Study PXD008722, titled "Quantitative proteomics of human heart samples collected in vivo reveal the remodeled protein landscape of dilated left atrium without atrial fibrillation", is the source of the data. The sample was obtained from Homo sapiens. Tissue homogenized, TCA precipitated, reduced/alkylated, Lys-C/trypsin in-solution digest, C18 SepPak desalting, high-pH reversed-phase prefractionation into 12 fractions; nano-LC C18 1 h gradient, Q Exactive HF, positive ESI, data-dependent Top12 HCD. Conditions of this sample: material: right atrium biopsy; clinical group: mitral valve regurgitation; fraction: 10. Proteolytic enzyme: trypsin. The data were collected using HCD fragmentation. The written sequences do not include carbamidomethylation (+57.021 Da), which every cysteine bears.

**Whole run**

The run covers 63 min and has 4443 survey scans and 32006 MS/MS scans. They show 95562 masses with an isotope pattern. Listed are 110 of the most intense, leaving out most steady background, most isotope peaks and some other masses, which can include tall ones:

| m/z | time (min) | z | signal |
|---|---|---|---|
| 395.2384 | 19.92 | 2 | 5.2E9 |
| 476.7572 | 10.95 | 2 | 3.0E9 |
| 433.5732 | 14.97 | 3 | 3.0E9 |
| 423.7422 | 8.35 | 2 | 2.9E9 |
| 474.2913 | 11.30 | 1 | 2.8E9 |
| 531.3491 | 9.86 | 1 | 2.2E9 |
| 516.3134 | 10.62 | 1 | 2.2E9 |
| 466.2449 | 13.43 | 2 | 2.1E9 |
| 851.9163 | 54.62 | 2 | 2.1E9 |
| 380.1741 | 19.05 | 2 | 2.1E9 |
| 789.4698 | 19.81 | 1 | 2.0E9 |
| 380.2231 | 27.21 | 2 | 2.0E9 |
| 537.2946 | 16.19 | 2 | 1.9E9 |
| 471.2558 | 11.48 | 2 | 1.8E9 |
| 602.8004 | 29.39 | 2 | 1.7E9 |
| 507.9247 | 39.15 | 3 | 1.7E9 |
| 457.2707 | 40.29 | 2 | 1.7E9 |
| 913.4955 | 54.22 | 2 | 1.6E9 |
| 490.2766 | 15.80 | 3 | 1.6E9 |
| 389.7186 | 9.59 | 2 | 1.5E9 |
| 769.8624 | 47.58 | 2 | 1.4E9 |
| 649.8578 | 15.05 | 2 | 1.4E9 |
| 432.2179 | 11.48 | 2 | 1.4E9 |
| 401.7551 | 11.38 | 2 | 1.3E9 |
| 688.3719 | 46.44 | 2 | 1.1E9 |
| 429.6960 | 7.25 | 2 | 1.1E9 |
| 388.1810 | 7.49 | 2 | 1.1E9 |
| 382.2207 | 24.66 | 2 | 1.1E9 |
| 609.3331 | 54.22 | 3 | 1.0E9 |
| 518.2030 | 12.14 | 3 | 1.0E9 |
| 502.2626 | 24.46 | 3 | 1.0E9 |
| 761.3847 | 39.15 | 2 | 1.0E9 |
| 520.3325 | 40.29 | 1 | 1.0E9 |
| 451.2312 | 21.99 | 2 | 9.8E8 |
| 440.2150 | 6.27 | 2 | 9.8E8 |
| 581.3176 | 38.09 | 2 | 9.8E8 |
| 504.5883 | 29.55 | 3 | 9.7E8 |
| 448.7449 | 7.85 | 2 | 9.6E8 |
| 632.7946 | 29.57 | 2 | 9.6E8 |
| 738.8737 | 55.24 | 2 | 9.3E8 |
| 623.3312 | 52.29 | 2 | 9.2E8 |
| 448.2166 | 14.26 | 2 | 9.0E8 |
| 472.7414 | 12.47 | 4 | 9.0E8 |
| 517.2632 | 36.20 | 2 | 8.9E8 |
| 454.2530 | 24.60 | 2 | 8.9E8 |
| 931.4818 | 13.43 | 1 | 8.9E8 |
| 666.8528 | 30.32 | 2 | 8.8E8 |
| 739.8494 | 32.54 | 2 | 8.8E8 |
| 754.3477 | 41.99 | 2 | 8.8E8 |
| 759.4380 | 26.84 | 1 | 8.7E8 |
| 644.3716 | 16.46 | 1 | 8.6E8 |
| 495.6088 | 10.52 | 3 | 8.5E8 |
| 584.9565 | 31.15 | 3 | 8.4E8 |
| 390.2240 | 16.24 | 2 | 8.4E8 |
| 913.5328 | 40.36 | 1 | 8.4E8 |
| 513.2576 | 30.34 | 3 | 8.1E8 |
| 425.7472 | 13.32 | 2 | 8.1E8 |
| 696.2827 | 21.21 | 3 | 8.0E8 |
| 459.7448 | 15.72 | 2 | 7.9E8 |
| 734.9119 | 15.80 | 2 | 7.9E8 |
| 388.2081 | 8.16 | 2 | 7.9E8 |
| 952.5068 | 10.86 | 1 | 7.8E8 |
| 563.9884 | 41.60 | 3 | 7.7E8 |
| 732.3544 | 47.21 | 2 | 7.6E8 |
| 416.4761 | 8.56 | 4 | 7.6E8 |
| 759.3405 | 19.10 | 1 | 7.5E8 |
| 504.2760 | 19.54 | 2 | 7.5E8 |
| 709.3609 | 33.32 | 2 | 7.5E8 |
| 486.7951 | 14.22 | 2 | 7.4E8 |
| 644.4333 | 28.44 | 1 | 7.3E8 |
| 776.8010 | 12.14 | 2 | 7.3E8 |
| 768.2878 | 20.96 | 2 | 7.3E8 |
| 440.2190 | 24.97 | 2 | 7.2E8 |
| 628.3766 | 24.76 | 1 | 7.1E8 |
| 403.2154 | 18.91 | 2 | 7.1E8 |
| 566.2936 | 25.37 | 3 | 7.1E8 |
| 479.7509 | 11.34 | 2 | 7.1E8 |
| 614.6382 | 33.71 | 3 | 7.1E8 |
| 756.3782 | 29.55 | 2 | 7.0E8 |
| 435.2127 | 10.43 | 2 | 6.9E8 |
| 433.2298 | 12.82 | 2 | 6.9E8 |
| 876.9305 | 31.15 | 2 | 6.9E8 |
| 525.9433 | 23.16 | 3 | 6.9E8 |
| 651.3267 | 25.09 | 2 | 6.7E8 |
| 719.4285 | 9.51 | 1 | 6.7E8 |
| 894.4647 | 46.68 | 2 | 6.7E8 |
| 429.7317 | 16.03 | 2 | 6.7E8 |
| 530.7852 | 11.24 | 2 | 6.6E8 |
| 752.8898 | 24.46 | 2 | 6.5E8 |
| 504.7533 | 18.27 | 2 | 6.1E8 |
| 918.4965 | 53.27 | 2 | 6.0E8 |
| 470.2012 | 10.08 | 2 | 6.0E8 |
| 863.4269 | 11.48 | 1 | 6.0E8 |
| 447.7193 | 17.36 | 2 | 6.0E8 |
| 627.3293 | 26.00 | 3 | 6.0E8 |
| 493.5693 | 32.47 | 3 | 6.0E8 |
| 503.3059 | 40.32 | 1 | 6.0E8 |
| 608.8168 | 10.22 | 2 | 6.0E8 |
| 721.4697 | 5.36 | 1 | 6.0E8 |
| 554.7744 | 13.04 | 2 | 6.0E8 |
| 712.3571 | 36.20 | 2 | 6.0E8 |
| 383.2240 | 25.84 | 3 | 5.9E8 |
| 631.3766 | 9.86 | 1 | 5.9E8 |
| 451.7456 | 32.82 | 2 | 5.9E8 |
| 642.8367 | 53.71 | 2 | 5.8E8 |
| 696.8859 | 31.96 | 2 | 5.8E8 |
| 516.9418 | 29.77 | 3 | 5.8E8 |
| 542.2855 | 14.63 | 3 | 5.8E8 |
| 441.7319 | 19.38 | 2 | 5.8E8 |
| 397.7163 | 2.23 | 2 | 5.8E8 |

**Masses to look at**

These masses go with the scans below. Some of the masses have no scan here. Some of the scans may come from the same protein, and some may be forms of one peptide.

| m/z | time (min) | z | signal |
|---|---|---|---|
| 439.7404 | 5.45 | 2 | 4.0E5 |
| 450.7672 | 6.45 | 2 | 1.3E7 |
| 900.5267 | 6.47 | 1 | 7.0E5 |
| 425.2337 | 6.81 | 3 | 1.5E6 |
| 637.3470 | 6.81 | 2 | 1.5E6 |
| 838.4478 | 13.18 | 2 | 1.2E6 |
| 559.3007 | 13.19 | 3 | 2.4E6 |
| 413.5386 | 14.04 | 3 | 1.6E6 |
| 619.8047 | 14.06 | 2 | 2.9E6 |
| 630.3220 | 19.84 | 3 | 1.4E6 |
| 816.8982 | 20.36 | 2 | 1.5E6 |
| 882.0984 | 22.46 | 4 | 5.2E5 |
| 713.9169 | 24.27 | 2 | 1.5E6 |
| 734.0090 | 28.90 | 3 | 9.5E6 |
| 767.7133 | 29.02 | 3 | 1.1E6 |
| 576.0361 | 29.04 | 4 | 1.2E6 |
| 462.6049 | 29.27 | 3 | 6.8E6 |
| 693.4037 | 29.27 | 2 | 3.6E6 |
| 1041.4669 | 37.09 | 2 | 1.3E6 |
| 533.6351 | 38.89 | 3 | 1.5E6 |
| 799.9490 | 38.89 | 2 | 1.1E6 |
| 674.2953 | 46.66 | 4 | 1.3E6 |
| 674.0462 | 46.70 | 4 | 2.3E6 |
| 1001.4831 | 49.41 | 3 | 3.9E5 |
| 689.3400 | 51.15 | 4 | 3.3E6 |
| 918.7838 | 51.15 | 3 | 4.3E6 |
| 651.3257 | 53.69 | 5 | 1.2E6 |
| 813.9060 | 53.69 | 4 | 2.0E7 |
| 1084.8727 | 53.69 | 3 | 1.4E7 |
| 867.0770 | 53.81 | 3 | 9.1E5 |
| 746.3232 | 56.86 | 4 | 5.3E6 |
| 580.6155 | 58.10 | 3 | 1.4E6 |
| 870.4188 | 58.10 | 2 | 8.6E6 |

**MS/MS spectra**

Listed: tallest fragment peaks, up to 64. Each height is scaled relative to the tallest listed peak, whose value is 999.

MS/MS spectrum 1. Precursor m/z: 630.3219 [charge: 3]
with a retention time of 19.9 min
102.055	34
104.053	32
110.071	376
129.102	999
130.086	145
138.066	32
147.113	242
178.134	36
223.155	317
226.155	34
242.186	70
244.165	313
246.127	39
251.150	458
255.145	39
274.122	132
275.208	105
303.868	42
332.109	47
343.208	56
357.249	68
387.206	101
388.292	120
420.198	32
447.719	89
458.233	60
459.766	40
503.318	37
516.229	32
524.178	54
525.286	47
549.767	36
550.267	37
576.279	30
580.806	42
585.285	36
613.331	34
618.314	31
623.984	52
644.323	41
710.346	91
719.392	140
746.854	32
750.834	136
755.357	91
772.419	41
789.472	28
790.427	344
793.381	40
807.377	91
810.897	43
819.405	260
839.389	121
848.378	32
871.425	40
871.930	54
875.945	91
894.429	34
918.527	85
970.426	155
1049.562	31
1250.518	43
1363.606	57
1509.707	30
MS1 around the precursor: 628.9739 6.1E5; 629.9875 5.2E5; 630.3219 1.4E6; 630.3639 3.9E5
Interpreted peaks: no assignments
Possible peptides: no peptide assigned

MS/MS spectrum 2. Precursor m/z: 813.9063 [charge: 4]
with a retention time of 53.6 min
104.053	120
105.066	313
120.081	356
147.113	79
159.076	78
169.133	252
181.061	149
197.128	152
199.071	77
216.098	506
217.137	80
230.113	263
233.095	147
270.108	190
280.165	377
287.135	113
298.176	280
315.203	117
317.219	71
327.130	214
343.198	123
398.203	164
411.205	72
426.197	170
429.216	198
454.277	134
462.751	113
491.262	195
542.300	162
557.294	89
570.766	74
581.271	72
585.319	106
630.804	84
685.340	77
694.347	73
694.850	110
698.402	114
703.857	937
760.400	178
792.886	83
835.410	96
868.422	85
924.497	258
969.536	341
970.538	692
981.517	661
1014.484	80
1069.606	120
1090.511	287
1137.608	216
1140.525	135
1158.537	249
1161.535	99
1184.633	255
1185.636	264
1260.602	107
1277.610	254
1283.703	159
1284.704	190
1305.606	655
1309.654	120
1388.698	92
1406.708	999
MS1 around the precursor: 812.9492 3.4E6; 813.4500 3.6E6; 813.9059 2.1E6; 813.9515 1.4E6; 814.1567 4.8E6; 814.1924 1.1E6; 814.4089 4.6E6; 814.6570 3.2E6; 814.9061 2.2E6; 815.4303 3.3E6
Interpreted peaks:
147.113 → y1 +K
317.219 → y3 +AV
454.277 → y4 +H
585.319 → y5 +M
698.402 → y6 +L
924.497 → y8 +PE
462.751 → y8 2+
981.517 → y9 +G
491.262 → y9 2+
1137.608 → y11 +GV
1309.654 → y13 +GD
1406.708 → y14 +P
703.857 → y14 2+
760.400 → y15 2+ +L
216.098 → b2 +SQ
287.135 → b3 +A
1014.484 → b9
1158.537 → b11 +GS
1305.606 → b12 +F
1388.698 → y14-H2O
694.850 → y14-H2O 2+
199.071 → b2-NH3
270.108 → b3-NH3
868.422 → b8-NH3
1140.525 → b11-H2O
570.766 → b11-H2O 2+
792.886 → b15-H2O 2+
1277.610 → a12
169.133 → internal PV-CO
197.128 → internal PV
233.095 → internal TM
280.165 → internal PVT-H2O
298.176 → internal PVT
327.130 → internal PGDG
426.197 → internal PGDGV
429.216 → internal PVTM
542.300 → internal PVTML
104.053 → imm. M
120.081 → imm. F
Possible peptides:
1) SQAEDVRVEGSFPVTMLPGDGVGPELMHAVK	99%

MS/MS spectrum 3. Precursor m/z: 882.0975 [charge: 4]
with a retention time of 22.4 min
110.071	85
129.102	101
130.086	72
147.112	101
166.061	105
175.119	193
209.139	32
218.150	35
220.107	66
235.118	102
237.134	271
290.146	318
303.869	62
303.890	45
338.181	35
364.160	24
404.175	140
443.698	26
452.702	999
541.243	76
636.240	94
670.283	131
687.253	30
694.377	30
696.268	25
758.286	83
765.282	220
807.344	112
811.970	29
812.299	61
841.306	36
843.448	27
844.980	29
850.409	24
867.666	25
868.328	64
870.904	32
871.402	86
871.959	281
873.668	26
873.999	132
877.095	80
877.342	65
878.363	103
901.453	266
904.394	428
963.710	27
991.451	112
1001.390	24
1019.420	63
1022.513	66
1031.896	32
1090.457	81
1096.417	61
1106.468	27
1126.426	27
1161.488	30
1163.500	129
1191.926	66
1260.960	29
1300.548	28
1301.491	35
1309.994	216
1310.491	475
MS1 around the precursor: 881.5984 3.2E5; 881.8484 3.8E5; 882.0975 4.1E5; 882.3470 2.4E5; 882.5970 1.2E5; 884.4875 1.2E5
Interpreted peaks: no assignments
Possible peptides: none found

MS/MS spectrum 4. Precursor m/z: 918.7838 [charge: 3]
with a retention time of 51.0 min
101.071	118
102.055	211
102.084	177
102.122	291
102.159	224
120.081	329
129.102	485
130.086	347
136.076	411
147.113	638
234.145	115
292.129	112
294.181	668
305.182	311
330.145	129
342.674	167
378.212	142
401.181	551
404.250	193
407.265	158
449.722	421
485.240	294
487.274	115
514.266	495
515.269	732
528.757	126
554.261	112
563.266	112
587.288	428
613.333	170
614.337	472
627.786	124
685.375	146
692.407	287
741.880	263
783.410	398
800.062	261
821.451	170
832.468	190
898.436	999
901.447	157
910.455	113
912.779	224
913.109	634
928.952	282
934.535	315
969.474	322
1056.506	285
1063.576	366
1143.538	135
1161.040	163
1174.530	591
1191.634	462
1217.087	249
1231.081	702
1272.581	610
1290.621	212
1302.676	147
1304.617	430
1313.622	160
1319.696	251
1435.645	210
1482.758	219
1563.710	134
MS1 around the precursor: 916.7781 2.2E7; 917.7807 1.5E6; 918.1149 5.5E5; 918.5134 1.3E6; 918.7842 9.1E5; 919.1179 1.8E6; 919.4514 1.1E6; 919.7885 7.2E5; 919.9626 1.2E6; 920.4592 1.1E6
Interpreted peaks:
147.113 → y1 +K
294.181 → y2 +F
407.265 → y3 +L
692.407 → y5 +RE
821.451 → y6 +E
934.535 → y7 +L
1063.576 → y8 +E
1191.634 → y9 +Q
1319.696 → y10 +Q
1482.758 → y11 +Y
741.880 → y11 2+
928.952 → y15 2+
587.288 → b6
342.674 → b7 2+ +P
783.410 → b8 +V
898.436 → b9 +D
449.722 → b9 2+
969.474 → b10 +A
485.240 → b10 2+
1056.506 → b11 +S
528.757 → b11 2+
1143.538 → b12 +S
1272.581 → b13 +E
1435.645 → b14 +Y
1563.710 → b15 +Q
1174.530 → b21 2+
1231.081 → b22 2+ +L
1304.617 → b23 2+ +F
129.102 → y1-H2O
130.086 → y1-NH3
1302.676 → y10-NH3
1290.621 → y23-H2O 2+
563.266 → b12-H2O 2+
627.786 → b13-H2O 2+
912.779 → p-H2O 3+
913.109 → p-NH3 3+
292.129 → internal YQ
101.071 → imm. Q
102.055 → imm. E
120.081 → imm. F
136.076 → imm. Y
Possible peptides:
1) RQTSGGPVDASSEYQQELERELFK	99%

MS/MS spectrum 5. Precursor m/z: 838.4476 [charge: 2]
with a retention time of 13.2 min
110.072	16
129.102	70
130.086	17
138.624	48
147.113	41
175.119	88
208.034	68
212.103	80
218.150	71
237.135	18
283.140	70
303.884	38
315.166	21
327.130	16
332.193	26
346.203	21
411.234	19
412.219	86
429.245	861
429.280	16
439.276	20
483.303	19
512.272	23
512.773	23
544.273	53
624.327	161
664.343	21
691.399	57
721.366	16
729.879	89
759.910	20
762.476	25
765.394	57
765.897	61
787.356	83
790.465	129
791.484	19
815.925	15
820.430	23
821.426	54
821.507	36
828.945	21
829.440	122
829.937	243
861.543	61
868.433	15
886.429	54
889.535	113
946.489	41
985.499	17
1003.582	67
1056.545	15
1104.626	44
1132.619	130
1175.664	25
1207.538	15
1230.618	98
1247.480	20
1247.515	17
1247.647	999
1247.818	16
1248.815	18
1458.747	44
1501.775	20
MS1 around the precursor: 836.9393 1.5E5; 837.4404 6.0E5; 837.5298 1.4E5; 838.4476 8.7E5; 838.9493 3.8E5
Interpreted peaks:
147.113 → y1 +K
218.150 → y2 +A
332.193 → y3 +N
429.245 → y4 +P
544.273 → y5 +D
787.356 → y7 +NE
886.429 → y8 +V
985.499 → y9 +V
483.303 → b4
691.399 → b6 +HA
790.465 → b7 +V
889.535 → b8 +V
1003.582 → b9 +N
1132.619 → b10 +E
1247.647 → b11 +D
624.327 → b11 2+
1458.747 → b13 +PN
729.879 → b13 2+
765.394 → b14 2+ +A
129.102 → y1-H2O
130.086 → y1-NH3
315.166 → y3-NH3
411.234 → y4-H2O
412.219 → y4-NH3
1501.775 → y14-H2O
1230.618 → b11-NH3
664.343 → b12-NH3 2+
721.366 → b13-NH3 2+
762.476 → a7
861.543 → a8
1104.626 → a10
829.440 → p-H2O 2+
829.937 → p-NH3 2+
212.103 → internal PN
283.140 → internal PNA
327.130 → internal DPN
110.072 → imm. H
765.897 → b14 2+ 13C
Possible peptides:
1) RIVNHAVVNEDPNAK	99%

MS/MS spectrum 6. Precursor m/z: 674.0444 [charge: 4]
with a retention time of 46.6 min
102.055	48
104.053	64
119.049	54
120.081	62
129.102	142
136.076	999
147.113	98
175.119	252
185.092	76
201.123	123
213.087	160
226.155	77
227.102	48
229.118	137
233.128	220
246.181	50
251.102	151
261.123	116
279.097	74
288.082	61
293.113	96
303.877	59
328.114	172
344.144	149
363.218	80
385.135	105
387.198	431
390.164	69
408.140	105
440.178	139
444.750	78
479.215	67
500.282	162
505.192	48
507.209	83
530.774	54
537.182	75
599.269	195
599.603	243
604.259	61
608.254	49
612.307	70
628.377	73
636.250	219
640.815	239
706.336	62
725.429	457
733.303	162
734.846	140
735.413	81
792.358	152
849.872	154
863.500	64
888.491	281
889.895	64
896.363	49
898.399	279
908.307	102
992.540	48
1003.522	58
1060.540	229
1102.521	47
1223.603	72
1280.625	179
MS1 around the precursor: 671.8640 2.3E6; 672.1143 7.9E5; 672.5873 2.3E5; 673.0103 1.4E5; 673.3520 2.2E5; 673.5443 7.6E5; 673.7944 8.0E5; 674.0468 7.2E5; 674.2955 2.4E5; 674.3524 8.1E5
Interpreted peaks:
175.119 → y1 +R
387.198 → y3 +PD
500.282 → y4 +L
628.377 → y5 +K
725.429 → y6 +P
363.218 → y6 2+
888.491 → y7 +Y
444.750 → y7 2+
1003.522 → y8 +D
1060.540 → y9 +G
530.774 → y9 2+
1223.603 → y10 +Y
612.307 → y10 2+
1280.625 → y11 +G
640.815 → y11 2+
706.336 → y12 2+ +M
734.846 → y13 2+ +G
792.358 → y14 2+ +D
849.872 → y15 2+ +D
898.399 → y16 2+ +P
599.269 → y16 3+
229.118 → b2 +VE
344.144 → b3 +D
507.209 → b4 +Y
636.250 → b5 +E
733.303 → b6 +P
896.363 → b7 +Y
889.895 → y16-NH3 2+
201.123 → a2
479.215 → a4
608.254 → a5
185.092 → internal PD-CO
213.087 → internal PD
226.155 → internal PK
227.102 → internal EP
233.128 → internal PY-CO
251.102 → internal DY-CO
261.123 → internal PY
279.097 → internal DY
288.082 → internal DDG
293.113 → internal YE
328.114 → internal PDD
385.135 → internal PDDG
390.164 → internal YEP
408.140 → internal EDY
505.192 → internal DYEP
537.182 → internal EDYE
102.055 → imm. E
104.053 → imm. M
136.076 → imm. Y
599.603 → y16 3+ 13C
Possible peptides:
1) VEDYEPYPDDGMGYGDYPKLPDR selected as M+2	99%

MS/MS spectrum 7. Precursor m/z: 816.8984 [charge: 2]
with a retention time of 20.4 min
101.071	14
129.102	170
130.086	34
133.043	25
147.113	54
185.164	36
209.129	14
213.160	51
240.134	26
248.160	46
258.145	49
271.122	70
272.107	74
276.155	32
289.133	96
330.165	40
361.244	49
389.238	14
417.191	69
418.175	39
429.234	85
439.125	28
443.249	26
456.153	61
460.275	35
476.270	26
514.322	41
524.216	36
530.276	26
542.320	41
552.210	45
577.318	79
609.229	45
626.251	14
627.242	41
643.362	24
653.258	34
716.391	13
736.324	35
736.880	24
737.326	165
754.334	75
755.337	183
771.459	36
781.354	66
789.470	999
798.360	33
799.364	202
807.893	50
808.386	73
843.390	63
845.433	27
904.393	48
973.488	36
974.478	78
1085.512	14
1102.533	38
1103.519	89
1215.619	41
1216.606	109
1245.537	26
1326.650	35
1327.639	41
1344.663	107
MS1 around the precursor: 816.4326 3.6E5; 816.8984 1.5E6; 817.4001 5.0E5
Interpreted peaks:
147.113 → y1 +K
276.155 → y2 +Q(+0.98)
389.238 → y3 +L
460.275 → y4 +A
716.391 → y6 +QQ
845.433 → y7 +E
974.478 → y8 +E
1103.519 → y9 +E
1216.606 → y10 +L
1344.663 → y11 +Q
736.880 → y12 2+ +K
289.133 → b2 +CK
417.191 → b3 +Q
530.276 → b4 +L
129.102 → y1-H2O
130.086 → y1-NH3
258.145 → y2-H2O
443.249 → y4-NH3
1085.512 → y9-H2O
1326.650 → y11-H2O
1327.639 → y11-NH3
271.122 → b2-H2O
272.107 → b2-NH3
133.043 → a1
807.893 → p-H2O 2+
808.386 → p-NH3 2+
101.071 → imm. Q
Possible peptides:
1) CKQLEEEQQALQ(+0.98)K	99%

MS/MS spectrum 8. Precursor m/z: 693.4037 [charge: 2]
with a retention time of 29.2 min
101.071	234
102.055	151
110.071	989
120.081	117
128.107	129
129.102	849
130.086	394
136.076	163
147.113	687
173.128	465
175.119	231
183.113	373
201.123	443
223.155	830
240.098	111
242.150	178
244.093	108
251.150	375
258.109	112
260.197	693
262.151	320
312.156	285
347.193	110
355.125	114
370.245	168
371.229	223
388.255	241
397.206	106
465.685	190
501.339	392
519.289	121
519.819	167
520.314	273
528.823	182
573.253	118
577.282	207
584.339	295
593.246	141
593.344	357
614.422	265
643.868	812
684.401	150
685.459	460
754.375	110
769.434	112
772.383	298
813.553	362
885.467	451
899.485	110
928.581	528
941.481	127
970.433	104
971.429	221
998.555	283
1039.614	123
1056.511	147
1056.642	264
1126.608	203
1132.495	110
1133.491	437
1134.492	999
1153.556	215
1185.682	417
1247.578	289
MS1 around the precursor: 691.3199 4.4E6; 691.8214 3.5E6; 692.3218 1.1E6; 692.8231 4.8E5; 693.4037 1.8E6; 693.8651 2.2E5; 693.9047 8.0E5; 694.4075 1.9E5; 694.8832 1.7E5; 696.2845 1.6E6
Interpreted peaks:
147.113 → y1 +K
260.197 → y2 +L
388.255 → y3 +Q
501.339 → y4 +L
614.422 → y5 +I
685.459 → y6 +A
813.553 → y7 +K
928.581 → y8 +D
1056.642 → y9 +Q
528.823 → y9 2+
1185.682 → y10 +E
593.344 → y10 2+
643.868 → y11 2+ +T
201.123 → b2 +VT
573.253 → b5 +EQD
772.383 → b7 +KA
885.467 → b8 +I
998.555 → b9 +L
1126.608 → b10 +Q
129.102 → y1-H2O
130.086 → y1-NH3
370.245 → y3-H2O
371.229 → y3-NH3
1039.614 → y9-NH3
519.819 → y9-H2O 2+
520.314 → y9-NH3 2+
584.339 → y10-H2O 2+
183.113 → b2-H2O
312.156 → b3-H2O
754.375 → b7-H2O
173.128 → a2
684.401 → p-H2O 2+
240.098 → internal EQ-H2O
242.150 → internal LQ
244.093 → internal QD
258.109 → internal EQ
101.071 → imm. Q
102.055 → imm. E
Possible peptides:
1) VTEQDKAILQLK	99%

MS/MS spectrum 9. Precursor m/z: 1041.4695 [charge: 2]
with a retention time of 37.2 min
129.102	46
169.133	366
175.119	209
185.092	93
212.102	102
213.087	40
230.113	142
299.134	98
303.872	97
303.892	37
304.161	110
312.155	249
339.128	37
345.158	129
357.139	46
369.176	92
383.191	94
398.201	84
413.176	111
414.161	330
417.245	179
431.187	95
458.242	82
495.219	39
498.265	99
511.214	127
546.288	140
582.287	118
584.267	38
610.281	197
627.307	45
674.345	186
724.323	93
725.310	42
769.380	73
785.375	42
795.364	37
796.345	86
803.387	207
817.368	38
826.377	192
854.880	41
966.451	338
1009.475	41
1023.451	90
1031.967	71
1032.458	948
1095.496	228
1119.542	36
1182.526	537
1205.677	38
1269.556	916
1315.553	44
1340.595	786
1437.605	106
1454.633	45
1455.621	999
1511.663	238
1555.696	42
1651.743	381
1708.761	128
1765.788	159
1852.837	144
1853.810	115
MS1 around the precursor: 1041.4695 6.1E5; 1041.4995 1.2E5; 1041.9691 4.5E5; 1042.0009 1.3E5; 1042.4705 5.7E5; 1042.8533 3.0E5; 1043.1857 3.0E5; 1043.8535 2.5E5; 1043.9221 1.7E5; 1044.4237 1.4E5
Interpreted peaks:
175.119 → y1 +R
304.161 → y2 +E
417.245 → y3 +L
546.288 → y4 +E
674.345 → y5 +Q
803.387 → y6 +Q(+0.98)
966.451 → y7 +Y
1095.496 → y8 +E
1182.526 → y9 +S
1269.556 → y10 +S
1340.595 → y11 +A
1455.621 → y12 +D
1651.743 → y14 +PV
826.377 → y14 2+
1708.761 → y15 +G
854.880 → y15 2+
1765.788 → y16 +G
230.113 → b2 +QT
431.187 → b5 +SGG
627.307 → b7 +PV
785.375 → y6-H2O
1437.605 → y12-H2O
817.368 → y14-H2O 2+
212.102 → b2-H2O
213.087 → b2-NH3
299.134 → b3-H2O
357.139 → b4-NH3
413.176 → b5-H2O
414.161 → b5-NH3
511.214 → b6-NH3
610.281 → b7-NH3
724.323 → b8-H2O
725.310 → b8-NH3
795.364 → b9-H2O
796.345 → b9-NH3
1032.458 → p-H2O 2+
312.155 → internal PVD
369.176 → internal GPVD
383.191 → internal PVDA
Possible peptides:
1) QTSGGPVDASSEYQ(+0.98)QELER	98%

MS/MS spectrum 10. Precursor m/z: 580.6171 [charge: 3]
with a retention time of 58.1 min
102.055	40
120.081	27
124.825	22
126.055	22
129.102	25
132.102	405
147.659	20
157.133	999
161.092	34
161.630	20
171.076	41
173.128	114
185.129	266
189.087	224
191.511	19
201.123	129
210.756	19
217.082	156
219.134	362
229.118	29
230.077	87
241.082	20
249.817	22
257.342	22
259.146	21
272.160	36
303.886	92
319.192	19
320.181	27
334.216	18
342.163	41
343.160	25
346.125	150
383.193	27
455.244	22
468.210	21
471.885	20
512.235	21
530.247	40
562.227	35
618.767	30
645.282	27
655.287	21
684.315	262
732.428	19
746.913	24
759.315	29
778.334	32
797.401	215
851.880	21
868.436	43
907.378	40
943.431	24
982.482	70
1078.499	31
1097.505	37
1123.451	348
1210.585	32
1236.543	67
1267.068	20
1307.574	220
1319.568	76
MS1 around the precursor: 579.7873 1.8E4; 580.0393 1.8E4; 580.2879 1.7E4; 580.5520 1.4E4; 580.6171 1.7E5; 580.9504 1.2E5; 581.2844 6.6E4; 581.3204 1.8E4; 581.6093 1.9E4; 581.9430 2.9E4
Interpreted peaks:
132.102 → y1 +L
219.134 → y2 +S
320.181 → y3 +T
684.315 → y6 +ND(+21.98)I
797.401 → y7 +L
868.436 → y8 +A
982.482 → y9 +N
1097.505 → y10 +D
1210.585 → y11 +L
185.129 → b2 +AI
272.160 → b3 +S
530.247 → b5 +EE
943.431 → b9
1307.574 → b12 +LND(+21.98)
201.123 → y2-H2O
383.193 → b4-H2O
512.235 → b5-H2O
157.133 → a2
161.092 → internal TS-CO
171.076 → internal TS-H2O
189.087 → internal TS
217.082 → internal SE
229.118 → internal LD
230.077 → internal DN
343.160 → internal LDN
346.125 → internal SEE
102.055 → imm. E
Possible peptides:
1) AISEELDNALNDITSL with a sodium ion in place of a proton (+21.982 Da) (unlocalised)	90%

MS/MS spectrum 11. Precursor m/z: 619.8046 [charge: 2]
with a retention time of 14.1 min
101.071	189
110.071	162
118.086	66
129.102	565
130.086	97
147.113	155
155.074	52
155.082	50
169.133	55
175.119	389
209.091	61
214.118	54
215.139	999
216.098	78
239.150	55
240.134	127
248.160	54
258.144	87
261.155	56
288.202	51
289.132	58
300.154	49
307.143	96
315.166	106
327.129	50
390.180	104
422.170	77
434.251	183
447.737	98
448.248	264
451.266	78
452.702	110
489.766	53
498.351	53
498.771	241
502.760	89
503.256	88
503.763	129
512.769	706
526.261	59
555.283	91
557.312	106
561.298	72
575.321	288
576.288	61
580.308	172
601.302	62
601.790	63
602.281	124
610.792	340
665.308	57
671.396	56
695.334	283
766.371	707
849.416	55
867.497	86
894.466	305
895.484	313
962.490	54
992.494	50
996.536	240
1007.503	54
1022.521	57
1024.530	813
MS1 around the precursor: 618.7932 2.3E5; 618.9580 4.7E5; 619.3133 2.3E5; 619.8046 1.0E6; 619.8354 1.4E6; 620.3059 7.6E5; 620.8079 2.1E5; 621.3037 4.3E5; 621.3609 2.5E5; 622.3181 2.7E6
Interpreted peaks:
175.119 → y1 +R
288.202 → y2 +L
451.266 → y3 +Y
580.308 → y4 +E
695.334 → y5 +D
766.371 → y6 +A
894.466 → y7 +K
447.737 → y7 2+
1022.521 → y8 +Q
555.283 → y9 2+ +S
502.760 → y8-H2O 2+
503.256 → y8-NH3 2+
327.129 → b3-H2O
526.261 → b5-H2O
610.792 → p-H2O 2+
315.166 → internal KAD
101.071 → imm. Q
Possible peptides:
1) ESQKADEYLR	99%

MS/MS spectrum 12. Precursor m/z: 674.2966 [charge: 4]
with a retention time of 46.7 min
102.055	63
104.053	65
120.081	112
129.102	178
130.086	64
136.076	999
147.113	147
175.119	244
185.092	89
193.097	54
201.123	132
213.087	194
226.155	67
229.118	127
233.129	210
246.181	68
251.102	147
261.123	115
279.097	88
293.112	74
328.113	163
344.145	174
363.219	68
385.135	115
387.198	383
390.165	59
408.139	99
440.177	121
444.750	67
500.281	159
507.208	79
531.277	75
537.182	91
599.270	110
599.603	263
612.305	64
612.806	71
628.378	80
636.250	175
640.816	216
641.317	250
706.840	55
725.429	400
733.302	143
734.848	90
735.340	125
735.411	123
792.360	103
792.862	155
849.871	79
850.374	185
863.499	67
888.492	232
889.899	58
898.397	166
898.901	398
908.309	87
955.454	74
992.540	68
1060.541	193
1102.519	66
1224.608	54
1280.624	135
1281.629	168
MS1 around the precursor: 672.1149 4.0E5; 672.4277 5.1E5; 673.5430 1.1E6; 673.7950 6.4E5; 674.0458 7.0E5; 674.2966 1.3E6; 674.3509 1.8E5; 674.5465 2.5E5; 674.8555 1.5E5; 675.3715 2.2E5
Interpreted peaks:
175.119 → y1 +R
387.198 → y3 +PD
500.281 → y4 +L
628.378 → y5 +K
725.429 → y6 +P
363.219 → y6 2+
888.492 → y7 +Y
444.750 → y7 2+
1060.541 → y9 +GD
612.305 → y10 2+ +Y
1280.624 → y11 +G
640.816 → y11 2+
734.848 → y13 2+ +GM
792.360 → y14 2+ +D
849.871 → y15 2+ +D
898.397 → y16 2+ +P
599.270 → y16 3+
229.118 → b2 +VE
344.145 → b3 +D
507.208 → b4 +Y
636.250 → b5 +E
733.302 → b6 +P
201.123 → a2
185.092 → internal PD-CO
213.087 → internal PD
226.155 → internal PK
233.129 → internal PY-CO
251.102 → internal DY-CO
261.123 → internal PY
279.097 → internal DY
293.112 → internal YE
328.113 → internal PDD
385.135 → internal PDDG
390.165 → internal YEP
408.139 → internal EDY
537.182 → internal EDYE
102.055 → imm. E
104.053 → imm. M
136.076 → imm. Y
599.603 → y16 3+ 13C
612.806 → y10 2+ 13C
641.317 → y11 2+ 13C
792.862 → y14 2+ 13C
850.374 → y15 2+ 13C
898.901 → y16 2+ 13C
1281.629 → y11 13C
Possible peptides:
1) VEDYEPYPDDGMGYGDYPKLPDR selected as M+3	99%

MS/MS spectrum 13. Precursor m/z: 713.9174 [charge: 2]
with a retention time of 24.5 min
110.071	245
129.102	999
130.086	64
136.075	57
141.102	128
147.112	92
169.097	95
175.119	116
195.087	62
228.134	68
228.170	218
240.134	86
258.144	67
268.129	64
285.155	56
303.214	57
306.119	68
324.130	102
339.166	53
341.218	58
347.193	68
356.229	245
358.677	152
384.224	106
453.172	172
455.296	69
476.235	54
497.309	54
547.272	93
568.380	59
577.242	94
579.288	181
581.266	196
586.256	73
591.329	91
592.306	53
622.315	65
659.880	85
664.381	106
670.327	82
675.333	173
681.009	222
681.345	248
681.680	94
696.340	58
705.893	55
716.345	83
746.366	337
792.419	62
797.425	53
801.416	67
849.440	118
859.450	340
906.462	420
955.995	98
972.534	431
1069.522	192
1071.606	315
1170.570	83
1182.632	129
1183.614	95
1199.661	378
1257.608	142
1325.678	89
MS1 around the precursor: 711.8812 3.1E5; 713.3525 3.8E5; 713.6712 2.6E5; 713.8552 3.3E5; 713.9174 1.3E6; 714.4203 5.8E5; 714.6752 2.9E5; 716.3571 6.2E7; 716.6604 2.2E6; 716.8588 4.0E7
Interpreted peaks:
147.112 → y1 +K
347.193 → y3 +AE
476.235 → y4 +E
547.272 → y5 +A
675.333 → y6 +Q
746.366 → y7 +A
859.450 → y8 +L
972.534 → y9 +L
1071.606 → y10 +V
1199.661 → y11 +Q
664.381 → y12 2+ +K
228.170 → b2 +VK
356.229 → b3 +Q
455.296 → b4 +V
568.380 → b5 +L
129.102 → y1-H2O
130.086 → y1-NH3
258.144 → y2-H2O
1182.632 → y11-NH3
591.329 → y11-H2O 2+
341.218 → internal QVL
384.224 → internal LAQA
Possible peptides:
1) VKQVLLAQAEAEK	99%

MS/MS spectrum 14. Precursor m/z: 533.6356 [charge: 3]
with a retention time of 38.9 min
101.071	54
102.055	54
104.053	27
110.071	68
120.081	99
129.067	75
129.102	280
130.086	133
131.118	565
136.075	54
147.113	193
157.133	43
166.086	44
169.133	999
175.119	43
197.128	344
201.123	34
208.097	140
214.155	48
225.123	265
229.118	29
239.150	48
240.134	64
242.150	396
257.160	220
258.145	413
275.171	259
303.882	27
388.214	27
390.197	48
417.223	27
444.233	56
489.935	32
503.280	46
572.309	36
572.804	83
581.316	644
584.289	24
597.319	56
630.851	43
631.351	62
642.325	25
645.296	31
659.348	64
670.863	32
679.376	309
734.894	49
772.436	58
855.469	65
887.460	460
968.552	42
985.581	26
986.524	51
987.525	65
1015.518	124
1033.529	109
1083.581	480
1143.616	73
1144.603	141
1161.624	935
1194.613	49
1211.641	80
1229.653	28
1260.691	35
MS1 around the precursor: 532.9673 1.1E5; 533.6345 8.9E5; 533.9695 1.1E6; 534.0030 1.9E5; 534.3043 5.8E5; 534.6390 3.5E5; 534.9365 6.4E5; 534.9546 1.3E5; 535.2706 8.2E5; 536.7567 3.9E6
Interpreted peaks:
147.113 → y1 +K
275.171 → y2 +Q
390.197 → y3 +D
503.280 → y4 +L
1161.624 → y9
581.316 → y9 2+
1260.691 → y10 +V
630.851 → y10 2+
679.376 → y11 2+ +P
242.150 → b2 +IQ
129.102 → y1-H2O
130.086 → y1-NH3
257.160 → y2-H2O
258.145 → y2-NH3
1143.616 → y9-H2O
1144.603 → y9-NH3
572.309 → y9-H2O 2+
572.804 → y9-NH3 2+
670.863 → y11-NH3 2+
734.894 → y12-NH3 2+
225.123 → b2-NH3
214.155 → a2
169.133 → internal PV-CO
197.128 → internal PV
201.123 → internal LD-CO
229.118 → internal LD
417.223 → internal PYR
659.348 → internal PYRLE
772.436 → internal PYRLEL
101.071 → imm. Q
102.055 → imm. E
136.075 → imm. Y
631.351 → y10 2+ 13C
Possible peptides:
1) IQPVPYRLELDQK	99%

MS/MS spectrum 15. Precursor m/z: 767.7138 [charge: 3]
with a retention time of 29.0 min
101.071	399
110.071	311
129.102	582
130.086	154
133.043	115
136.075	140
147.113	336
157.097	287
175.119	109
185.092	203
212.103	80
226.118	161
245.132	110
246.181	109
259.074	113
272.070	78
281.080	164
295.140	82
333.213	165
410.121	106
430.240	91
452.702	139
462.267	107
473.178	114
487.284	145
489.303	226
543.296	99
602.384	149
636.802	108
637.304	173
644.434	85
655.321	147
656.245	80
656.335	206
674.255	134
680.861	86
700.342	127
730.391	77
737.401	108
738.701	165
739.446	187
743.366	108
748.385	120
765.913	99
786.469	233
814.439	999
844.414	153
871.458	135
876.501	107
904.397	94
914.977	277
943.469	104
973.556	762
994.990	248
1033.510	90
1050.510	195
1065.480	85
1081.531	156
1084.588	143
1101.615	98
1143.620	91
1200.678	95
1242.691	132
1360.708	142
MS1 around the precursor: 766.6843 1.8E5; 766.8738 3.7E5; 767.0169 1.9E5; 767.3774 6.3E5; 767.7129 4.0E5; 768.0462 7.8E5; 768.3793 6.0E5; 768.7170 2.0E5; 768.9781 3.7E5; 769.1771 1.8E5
Interpreted peaks:
147.113 → y1 +K
246.181 → y2 +V
333.213 → y3 +S
489.303 → y5 +GV
602.384 → y6 +I
739.446 → y7 +H
876.501 → y8 +H
973.556 → y9 +P
487.284 → y9 2+
1101.615 → y10 +Q
1200.678 → y11 +V
1360.708 → y12 +C
680.861 → y12 2+
737.401 → y13 2+ +L
765.913 → y14 2+ +G
814.439 → y15 2+ +P
871.458 → y16 2+ +N
914.977 → y17 2+ +S
994.990 → y18 2+ +C
738.701 → y20 3+ +PQ
185.092 → b2 +SP
473.178 → b4 +QC
674.255 → b6 +SN
129.102 → y1-H2O
130.086 → y1-NH3
430.240 → y8-NH3 2+
1084.588 → y10-NH3
1050.510 → y19-NH3 2+
295.140 → b3-H2O
656.245 → b6-H2O
157.097 → a2
212.103 → internal NP
226.118 → internal PQ
655.321 → internal PGLCVQ
101.071 → imm. Q
110.071 → imm. H
133.043 → imm. C(cam)
Possible peptides:
1) SPQCSNPGLCVQPHHIGVSVK	99%

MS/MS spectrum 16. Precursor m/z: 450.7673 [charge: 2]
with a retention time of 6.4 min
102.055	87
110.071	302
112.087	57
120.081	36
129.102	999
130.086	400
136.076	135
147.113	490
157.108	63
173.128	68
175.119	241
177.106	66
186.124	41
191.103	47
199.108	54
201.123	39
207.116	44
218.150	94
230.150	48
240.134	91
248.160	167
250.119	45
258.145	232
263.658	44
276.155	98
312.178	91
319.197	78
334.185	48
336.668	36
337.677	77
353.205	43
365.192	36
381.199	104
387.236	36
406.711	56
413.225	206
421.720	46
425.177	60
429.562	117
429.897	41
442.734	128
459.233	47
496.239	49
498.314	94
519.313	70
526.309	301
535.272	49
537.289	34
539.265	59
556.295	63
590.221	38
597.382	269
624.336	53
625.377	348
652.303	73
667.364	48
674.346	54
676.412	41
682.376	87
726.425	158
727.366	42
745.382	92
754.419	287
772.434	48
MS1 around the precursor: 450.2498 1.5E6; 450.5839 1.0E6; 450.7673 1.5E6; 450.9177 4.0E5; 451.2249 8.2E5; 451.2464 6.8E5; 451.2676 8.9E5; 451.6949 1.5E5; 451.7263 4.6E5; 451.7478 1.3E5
Interpreted peaks:
147.113 → y1 +K
276.155 → y2 +E
413.225 → b3 +RQQ
526.309 → b4 +L
263.658 → b4 2+
625.377 → b5 +V
754.419 → b6 +E
129.102 → y1-H2O
130.086 → y1-NH3
258.145 → y2-H2O
498.314 → a4
597.382 → a5
726.425 → a6
102.055 → imm. E
112.087 → imm. R-NH3
Possible peptides:
1) RQQLVEK	95%

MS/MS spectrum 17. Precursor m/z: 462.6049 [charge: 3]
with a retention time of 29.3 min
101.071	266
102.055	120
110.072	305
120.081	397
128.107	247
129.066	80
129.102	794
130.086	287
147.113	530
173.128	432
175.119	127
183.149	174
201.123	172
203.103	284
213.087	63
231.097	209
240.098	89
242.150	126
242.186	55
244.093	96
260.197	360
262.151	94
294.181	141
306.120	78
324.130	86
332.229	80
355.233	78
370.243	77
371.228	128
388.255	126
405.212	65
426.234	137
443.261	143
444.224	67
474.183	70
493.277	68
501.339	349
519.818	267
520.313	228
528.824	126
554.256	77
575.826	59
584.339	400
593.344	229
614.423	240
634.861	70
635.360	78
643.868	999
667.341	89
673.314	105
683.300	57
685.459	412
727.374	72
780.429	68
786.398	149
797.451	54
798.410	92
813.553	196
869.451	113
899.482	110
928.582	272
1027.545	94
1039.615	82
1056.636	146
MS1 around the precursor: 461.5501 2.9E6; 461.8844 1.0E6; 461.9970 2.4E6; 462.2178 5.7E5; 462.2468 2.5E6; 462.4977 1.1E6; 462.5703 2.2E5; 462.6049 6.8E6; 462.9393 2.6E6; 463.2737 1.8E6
The same neutral mass as scan 8, in a different charge state and at about the same time. The peaks in common include scan 8's y5, y6, y7, y8, y9, y9 2+, y10 2+ and y11 2+.
Interpreted peaks:
147.113 → y1 +K
260.197 → y2 +L
388.255 → y3 +Q
501.339 → y4 +L
614.423 → y5 +I
685.459 → y6 +A
813.553 → y7 +K
928.582 → y8 +D
1056.636 → y9 +Q
528.824 → y9 2+
593.344 → y10 2+ +E
643.868 → y11 2+ +T
201.123 → b2 +VT
129.102 → y1-H2O
130.086 → y1-NH3
242.186 → y2-H2O
370.243 → y3-H2O
371.228 → y3-NH3
1039.615 → y9-NH3
519.818 → y9-H2O 2+
520.313 → y9-NH3 2+
584.339 → y10-H2O 2+
634.861 → y11-H2O 2+
635.360 → y11-NH3 2+
173.128 → a2
203.103 → internal TE-CO
213.087 → internal TE-H2O
231.097 → internal TE
242.150 → internal LQ
244.093 → internal QD
355.233 → internal ILQ
474.183 → internal TEQD
101.071 → imm. Q
102.055 → imm. E
Possible peptides:
1) VTEQDKAILQLK	99%

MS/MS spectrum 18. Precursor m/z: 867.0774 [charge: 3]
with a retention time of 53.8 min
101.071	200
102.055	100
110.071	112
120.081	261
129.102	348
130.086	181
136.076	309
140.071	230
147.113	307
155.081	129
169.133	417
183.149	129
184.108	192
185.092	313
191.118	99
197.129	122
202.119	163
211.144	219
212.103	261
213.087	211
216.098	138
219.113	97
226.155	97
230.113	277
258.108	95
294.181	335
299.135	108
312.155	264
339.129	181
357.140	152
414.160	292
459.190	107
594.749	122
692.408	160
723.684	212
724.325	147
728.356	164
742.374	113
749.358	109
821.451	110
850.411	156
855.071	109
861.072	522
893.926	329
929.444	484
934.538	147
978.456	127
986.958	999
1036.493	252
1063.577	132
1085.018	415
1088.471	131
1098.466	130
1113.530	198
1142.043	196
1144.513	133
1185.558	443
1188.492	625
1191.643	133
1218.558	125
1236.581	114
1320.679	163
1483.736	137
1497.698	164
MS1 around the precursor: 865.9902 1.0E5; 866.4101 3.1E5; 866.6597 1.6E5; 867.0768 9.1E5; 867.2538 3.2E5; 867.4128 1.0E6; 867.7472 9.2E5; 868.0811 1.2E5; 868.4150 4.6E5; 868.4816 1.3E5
Relative to scan 9, this peptide measures about 517.29 Da heavier. Recurring here: that scan's b2. Shifted by that mass: scan 9's y1 to 692.408 (y5 here), y2 to 821.451 (y6 here), y3 to 934.538 (y7 here), y4 to 1063.577 (y8 here), y5 to 1191.643 (y9 here).
Interpreted peaks:
147.113 → y1 +K
294.181 → y2 +F
692.408 → y5 +REL
821.451 → y6 +E
934.538 → y7 +L
1063.577 → y8 +E
1191.643 → y9 +Q
1320.679 → y10 +Q(+0.98)
1483.736 → y11 +Y
742.374 → y11 2+
850.411 → y13 2+ +SE
893.926 → y14 2+ +S
929.444 → y15 2+ +A
986.958 → y16 2+ +D
1036.493 → y17 2+ +V
1085.018 → y18 2+ +P
1113.530 → y19 2+ +G
1142.043 → y20 2+ +G
1185.558 → y21 2+ +S
230.113 → b2 +QT
129.102 → y1-H2O
130.086 → y1-NH3
212.103 → b2-H2O
213.087 → b2-NH3
299.135 → b3-H2O
357.140 → b4-NH3
414.160 → b5-NH3
724.325 → b8-H2O
1098.466 → b12-H2O
1088.471 → b20-NH3 2+
1144.513 → b21-H2O 2+
101.071 → a1
202.119 → a2
861.072 → p-H2O 3+
155.081 → internal GP
169.133 → internal PV-CO
197.129 → internal PV
258.108 → internal Q(+0.98)Q
312.155 → internal PVD
102.055 → imm. E
120.081 → imm. F
136.076 → imm. Y
Possible peptides:
1) QTSGGPVDASSEYQ(+0.98)QELERELFK	90%
2) QTSGGPVDASSEYQQ(+0.98)ELERELFK	5%
Localization is not certain.

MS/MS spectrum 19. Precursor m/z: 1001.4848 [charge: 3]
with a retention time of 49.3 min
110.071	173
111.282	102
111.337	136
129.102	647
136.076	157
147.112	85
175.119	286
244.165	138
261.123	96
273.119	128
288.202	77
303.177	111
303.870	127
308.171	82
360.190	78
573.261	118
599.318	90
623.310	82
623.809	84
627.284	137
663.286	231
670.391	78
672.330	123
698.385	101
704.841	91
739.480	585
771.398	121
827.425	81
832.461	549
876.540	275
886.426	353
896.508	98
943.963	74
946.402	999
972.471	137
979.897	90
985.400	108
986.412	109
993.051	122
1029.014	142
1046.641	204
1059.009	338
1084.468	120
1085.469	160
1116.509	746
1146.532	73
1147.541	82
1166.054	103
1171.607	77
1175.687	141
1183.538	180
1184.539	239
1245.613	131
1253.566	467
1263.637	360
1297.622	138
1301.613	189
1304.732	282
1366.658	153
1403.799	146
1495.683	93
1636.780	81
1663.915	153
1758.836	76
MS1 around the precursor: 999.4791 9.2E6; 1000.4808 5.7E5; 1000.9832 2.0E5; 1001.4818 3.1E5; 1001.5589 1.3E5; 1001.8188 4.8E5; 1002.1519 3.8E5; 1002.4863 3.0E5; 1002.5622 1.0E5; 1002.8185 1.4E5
Interpreted peaks:
175.119 → y1 +R
303.177 → y2 +Q
663.286 → y5 +CAE
946.402 → y8 +PAD
1116.509 → y10 +GI
1253.566 → y11 +H
627.284 → y11 2+
1366.658 → y12 +I
1495.683 → y13 +E
1059.009 → y18 2+
1166.054 → y20 2+ +VD
1301.613 → y23 2+ +GDV
273.119 → b4
573.261 → b7 +KGD
672.330 → b8 +V
771.398 → b9 +V
886.426 → b10 +D
1146.532 → b12 +PY
1245.613 → b13 +V
623.310 → b13 2+
704.841 → b14 2+ +Y
1636.780 → b16 +VE
943.963 → b18 2+ +IH
972.471 → b19 2+ +G
1029.014 → b20 2+ +I
261.123 → internal PY
308.171 → internal IHG
360.190 → internal PYV
110.071 → imm. H
136.076 → imm. Y
623.809 → b13 2+ 13C
1147.541 → b12 13C
Possible peptides:
1) GSGAKGDVVDPYVYVEIHGIPADCAEQR	99%

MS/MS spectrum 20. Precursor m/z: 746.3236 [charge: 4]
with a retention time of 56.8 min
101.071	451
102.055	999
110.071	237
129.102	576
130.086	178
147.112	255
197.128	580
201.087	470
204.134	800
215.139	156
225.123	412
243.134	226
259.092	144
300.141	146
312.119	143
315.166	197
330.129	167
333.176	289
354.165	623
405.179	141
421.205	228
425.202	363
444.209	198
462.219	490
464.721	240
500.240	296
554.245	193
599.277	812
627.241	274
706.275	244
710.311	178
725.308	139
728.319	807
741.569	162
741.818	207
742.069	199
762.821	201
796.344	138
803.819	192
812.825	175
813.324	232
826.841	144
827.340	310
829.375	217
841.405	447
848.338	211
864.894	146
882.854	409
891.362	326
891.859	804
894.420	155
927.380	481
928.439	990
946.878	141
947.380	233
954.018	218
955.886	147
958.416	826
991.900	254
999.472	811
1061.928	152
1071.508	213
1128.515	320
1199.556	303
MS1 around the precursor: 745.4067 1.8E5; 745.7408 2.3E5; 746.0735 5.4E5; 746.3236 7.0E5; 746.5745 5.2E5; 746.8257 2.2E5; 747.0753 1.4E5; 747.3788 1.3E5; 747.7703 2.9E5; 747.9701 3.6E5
Interpreted peaks: no assignments
Possible peptides: no confident match

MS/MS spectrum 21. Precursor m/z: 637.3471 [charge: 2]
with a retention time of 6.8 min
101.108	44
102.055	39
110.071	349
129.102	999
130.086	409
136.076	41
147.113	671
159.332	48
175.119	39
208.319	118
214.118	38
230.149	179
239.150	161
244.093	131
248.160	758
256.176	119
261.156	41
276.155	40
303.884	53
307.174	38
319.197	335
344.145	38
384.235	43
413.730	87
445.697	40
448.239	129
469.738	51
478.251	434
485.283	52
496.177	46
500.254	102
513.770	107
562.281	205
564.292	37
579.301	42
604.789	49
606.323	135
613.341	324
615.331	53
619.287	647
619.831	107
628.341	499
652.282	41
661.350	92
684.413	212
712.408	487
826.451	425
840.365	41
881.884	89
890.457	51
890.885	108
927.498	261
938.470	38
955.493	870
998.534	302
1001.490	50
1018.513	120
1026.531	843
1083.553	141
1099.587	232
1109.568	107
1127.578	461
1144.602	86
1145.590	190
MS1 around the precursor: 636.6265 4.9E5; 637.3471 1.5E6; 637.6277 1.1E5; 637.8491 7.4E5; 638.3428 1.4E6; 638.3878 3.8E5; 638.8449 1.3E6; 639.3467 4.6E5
Interpreted peaks:
147.113 → y1 +K
248.160 → y2 +T
319.197 → y3 +A
448.239 → y4 +E
562.281 → y5 +N
661.350 → y6 +V
890.457 → y8 +TQ
1018.513 → y9 +Q
256.176 → b2 +VR
384.235 → b3 +Q
485.283 → b4 +T
613.341 → b5 +Q
307.174 → b5 2+
712.408 → b6 +V
826.451 → b7 +N
413.730 → b7 2+
955.493 → b8 +E
478.251 → b8 2+
1026.531 → b9 +A
513.770 → b9 2+
1127.578 → b10 +T
564.292 → b10 2+
129.102 → y1-H2O
130.086 → y1-NH3
230.149 → y2-H2O
1001.490 → y9-NH3
579.301 → y10-NH3 2+
239.150 → b2-NH3
938.470 → b8-NH3
469.738 → b8-NH3 2+
1109.568 → b10-H2O
684.413 → a6
927.498 → a8
998.534 → a9
1099.587 → a10
628.341 → p-H2O 2+
214.118 → internal VN
244.093 → internal NE
101.108 → imm. K
102.055 → imm. E
Possible peptides:
1) VRQTQVNEATK	99%

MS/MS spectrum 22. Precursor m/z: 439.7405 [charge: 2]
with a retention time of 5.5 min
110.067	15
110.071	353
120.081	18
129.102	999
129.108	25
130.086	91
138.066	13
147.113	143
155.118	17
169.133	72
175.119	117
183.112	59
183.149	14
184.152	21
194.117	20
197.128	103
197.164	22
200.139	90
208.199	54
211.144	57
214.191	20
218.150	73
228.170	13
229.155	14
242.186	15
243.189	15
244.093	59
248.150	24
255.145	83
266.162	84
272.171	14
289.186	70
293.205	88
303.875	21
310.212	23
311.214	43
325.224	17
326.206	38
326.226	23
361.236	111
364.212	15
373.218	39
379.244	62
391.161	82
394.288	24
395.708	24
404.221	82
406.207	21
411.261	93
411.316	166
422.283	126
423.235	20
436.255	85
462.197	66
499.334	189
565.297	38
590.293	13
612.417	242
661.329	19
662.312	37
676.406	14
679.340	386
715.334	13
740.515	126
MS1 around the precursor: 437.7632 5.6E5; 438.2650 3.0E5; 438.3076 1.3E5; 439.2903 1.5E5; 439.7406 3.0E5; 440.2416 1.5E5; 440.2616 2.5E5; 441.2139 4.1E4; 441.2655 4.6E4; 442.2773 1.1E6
Interpreted peaks:
147.113 → y1 +K
218.150 → y2 +A
289.186 → y3 +A
436.255 → y4 +F
565.297 → y5 +E
679.340 → y6 +N
404.221 → y7 2+ +K
200.139 → b2 +AK
590.293 → b5 +NEF
661.329 → b6 +A
129.102 → y1-H2O
130.086 → y1-NH3
662.312 → y6-NH3
395.708 → y7-NH3 2+
183.112 → b2-NH3
715.334 → b7-NH3
391.161 → internal NEF
462.197 → internal NEFA
120.081 → imm. F
Possible peptides:
1) AKNEFAAK	99%

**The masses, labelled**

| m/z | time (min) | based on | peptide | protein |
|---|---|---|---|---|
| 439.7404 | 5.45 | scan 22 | AKNEFAAK | VPS16 |
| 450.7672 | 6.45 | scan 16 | RQQLVEK | PHLDB1 |
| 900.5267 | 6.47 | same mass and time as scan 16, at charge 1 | RQQLVEK | PHLDB1 |
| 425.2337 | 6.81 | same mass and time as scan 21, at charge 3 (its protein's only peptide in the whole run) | VRQTQVNEATK | PRPF31 (rests on one peptide) |
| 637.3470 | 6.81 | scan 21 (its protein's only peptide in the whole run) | VRQTQVNEATK | PRPF31 (rests on one peptide) |
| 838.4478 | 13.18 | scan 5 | RIVNHAVVNEDPNAK | KIF13A |
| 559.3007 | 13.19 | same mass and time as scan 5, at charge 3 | RIVNHAVVNEDPNAK | KIF13A |
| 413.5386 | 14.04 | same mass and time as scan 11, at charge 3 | ESQKADEYLR | VPS16 |
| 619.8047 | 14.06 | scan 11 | ESQKADEYLR | VPS16 |
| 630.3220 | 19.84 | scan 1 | no label | - |
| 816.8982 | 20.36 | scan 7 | CKQLEEEQQALQ(+0.98)K | TPM2 |
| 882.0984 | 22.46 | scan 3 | no label | - |
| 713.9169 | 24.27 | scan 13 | VKQVLLAQAEAEK | FLOT2 |
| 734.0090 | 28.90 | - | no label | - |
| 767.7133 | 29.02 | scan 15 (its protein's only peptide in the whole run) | SPQCSNPGLCVQPHHIGVSVK | NFIA (rests on one peptide) |
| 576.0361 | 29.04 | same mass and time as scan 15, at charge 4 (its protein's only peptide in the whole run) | SPQCSNPGLCVQPHHIGVSVK | NFIA (rests on one peptide) |
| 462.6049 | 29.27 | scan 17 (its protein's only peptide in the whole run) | VTEQDKAILQLK | CHMP6 (rests on one peptide) |
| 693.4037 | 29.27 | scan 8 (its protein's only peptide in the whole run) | VTEQDKAILQLK | CHMP6 (rests on one peptide) |
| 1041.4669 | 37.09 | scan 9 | QTSGGPVDASSEYQ(+0.98)QELER | ATP5PF |
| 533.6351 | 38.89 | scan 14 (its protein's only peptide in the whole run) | IQPVPYRLELDQK | RCC1L (rests on one peptide) |
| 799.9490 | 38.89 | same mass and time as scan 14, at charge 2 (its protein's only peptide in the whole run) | IQPVPYRLELDQK | RCC1L (rests on one peptide) |
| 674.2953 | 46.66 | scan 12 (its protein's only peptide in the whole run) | VEDYEPYPDDGMGYGDYPKLPDR selected as M+3 | NDUFB8 (rests on one peptide) |
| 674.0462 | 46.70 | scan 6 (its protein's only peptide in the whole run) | VEDYEPYPDDGMGYGDYPKLPDR selected as M+2 | NDUFB8 (rests on one peptide) |
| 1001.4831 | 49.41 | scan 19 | GSGAKGDVVDPYVYVEIHGIPADCAEQR | PLCL2 |
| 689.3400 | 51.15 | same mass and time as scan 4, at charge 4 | RQTSGGPVDASSEYQQELERELFK | ATP5PF |
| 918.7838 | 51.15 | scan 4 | RQTSGGPVDASSEYQQELERELFK | ATP5PF |
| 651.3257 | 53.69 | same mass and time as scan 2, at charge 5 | SQAEDVRVEGSFPVTMLPGDGVGPELMHAVK | IDH3B |
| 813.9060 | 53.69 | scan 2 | SQAEDVRVEGSFPVTMLPGDGVGPELMHAVK | IDH3B |
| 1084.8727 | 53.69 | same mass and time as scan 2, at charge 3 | SQAEDVRVEGSFPVTMLPGDGVGPELMHAVK | IDH3B |
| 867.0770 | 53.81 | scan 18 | QTSGGPVDASSEYQ(+0.98)QELERELFK (site uncertain) | ATP5PF |
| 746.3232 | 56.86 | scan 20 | no label | - |
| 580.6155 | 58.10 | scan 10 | AISEELDNALNDITSL + a sodium ion in place of a proton (+21.982 Da) (site open) | TPM2 |
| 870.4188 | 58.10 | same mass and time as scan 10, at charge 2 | AISEELDNALNDITSL plus a sodium ion in place of a proton (+21.982 Da), site not determined | TPM2 |

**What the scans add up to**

- Scans 4, 9 and 18: 3 peptides of ATP synthase peripheral stalk subunit F6, mitochondrial (ATP5PF, P18859). These scans cover residues 54-77 of its 108 residues.
- Scans 7 and 10: 2 peptides of Tropomyosin beta chain (TPM2, P07951). These scans cover residues 36-48 and 269-284 of its 284 residues.
- Scans 11 and 22: 2 peptides of Vacuolar protein sorting-associated protein 16 homolog (VPS16, Q9H269). These scans cover residues 359-368 and 661-668 of its 839 residues.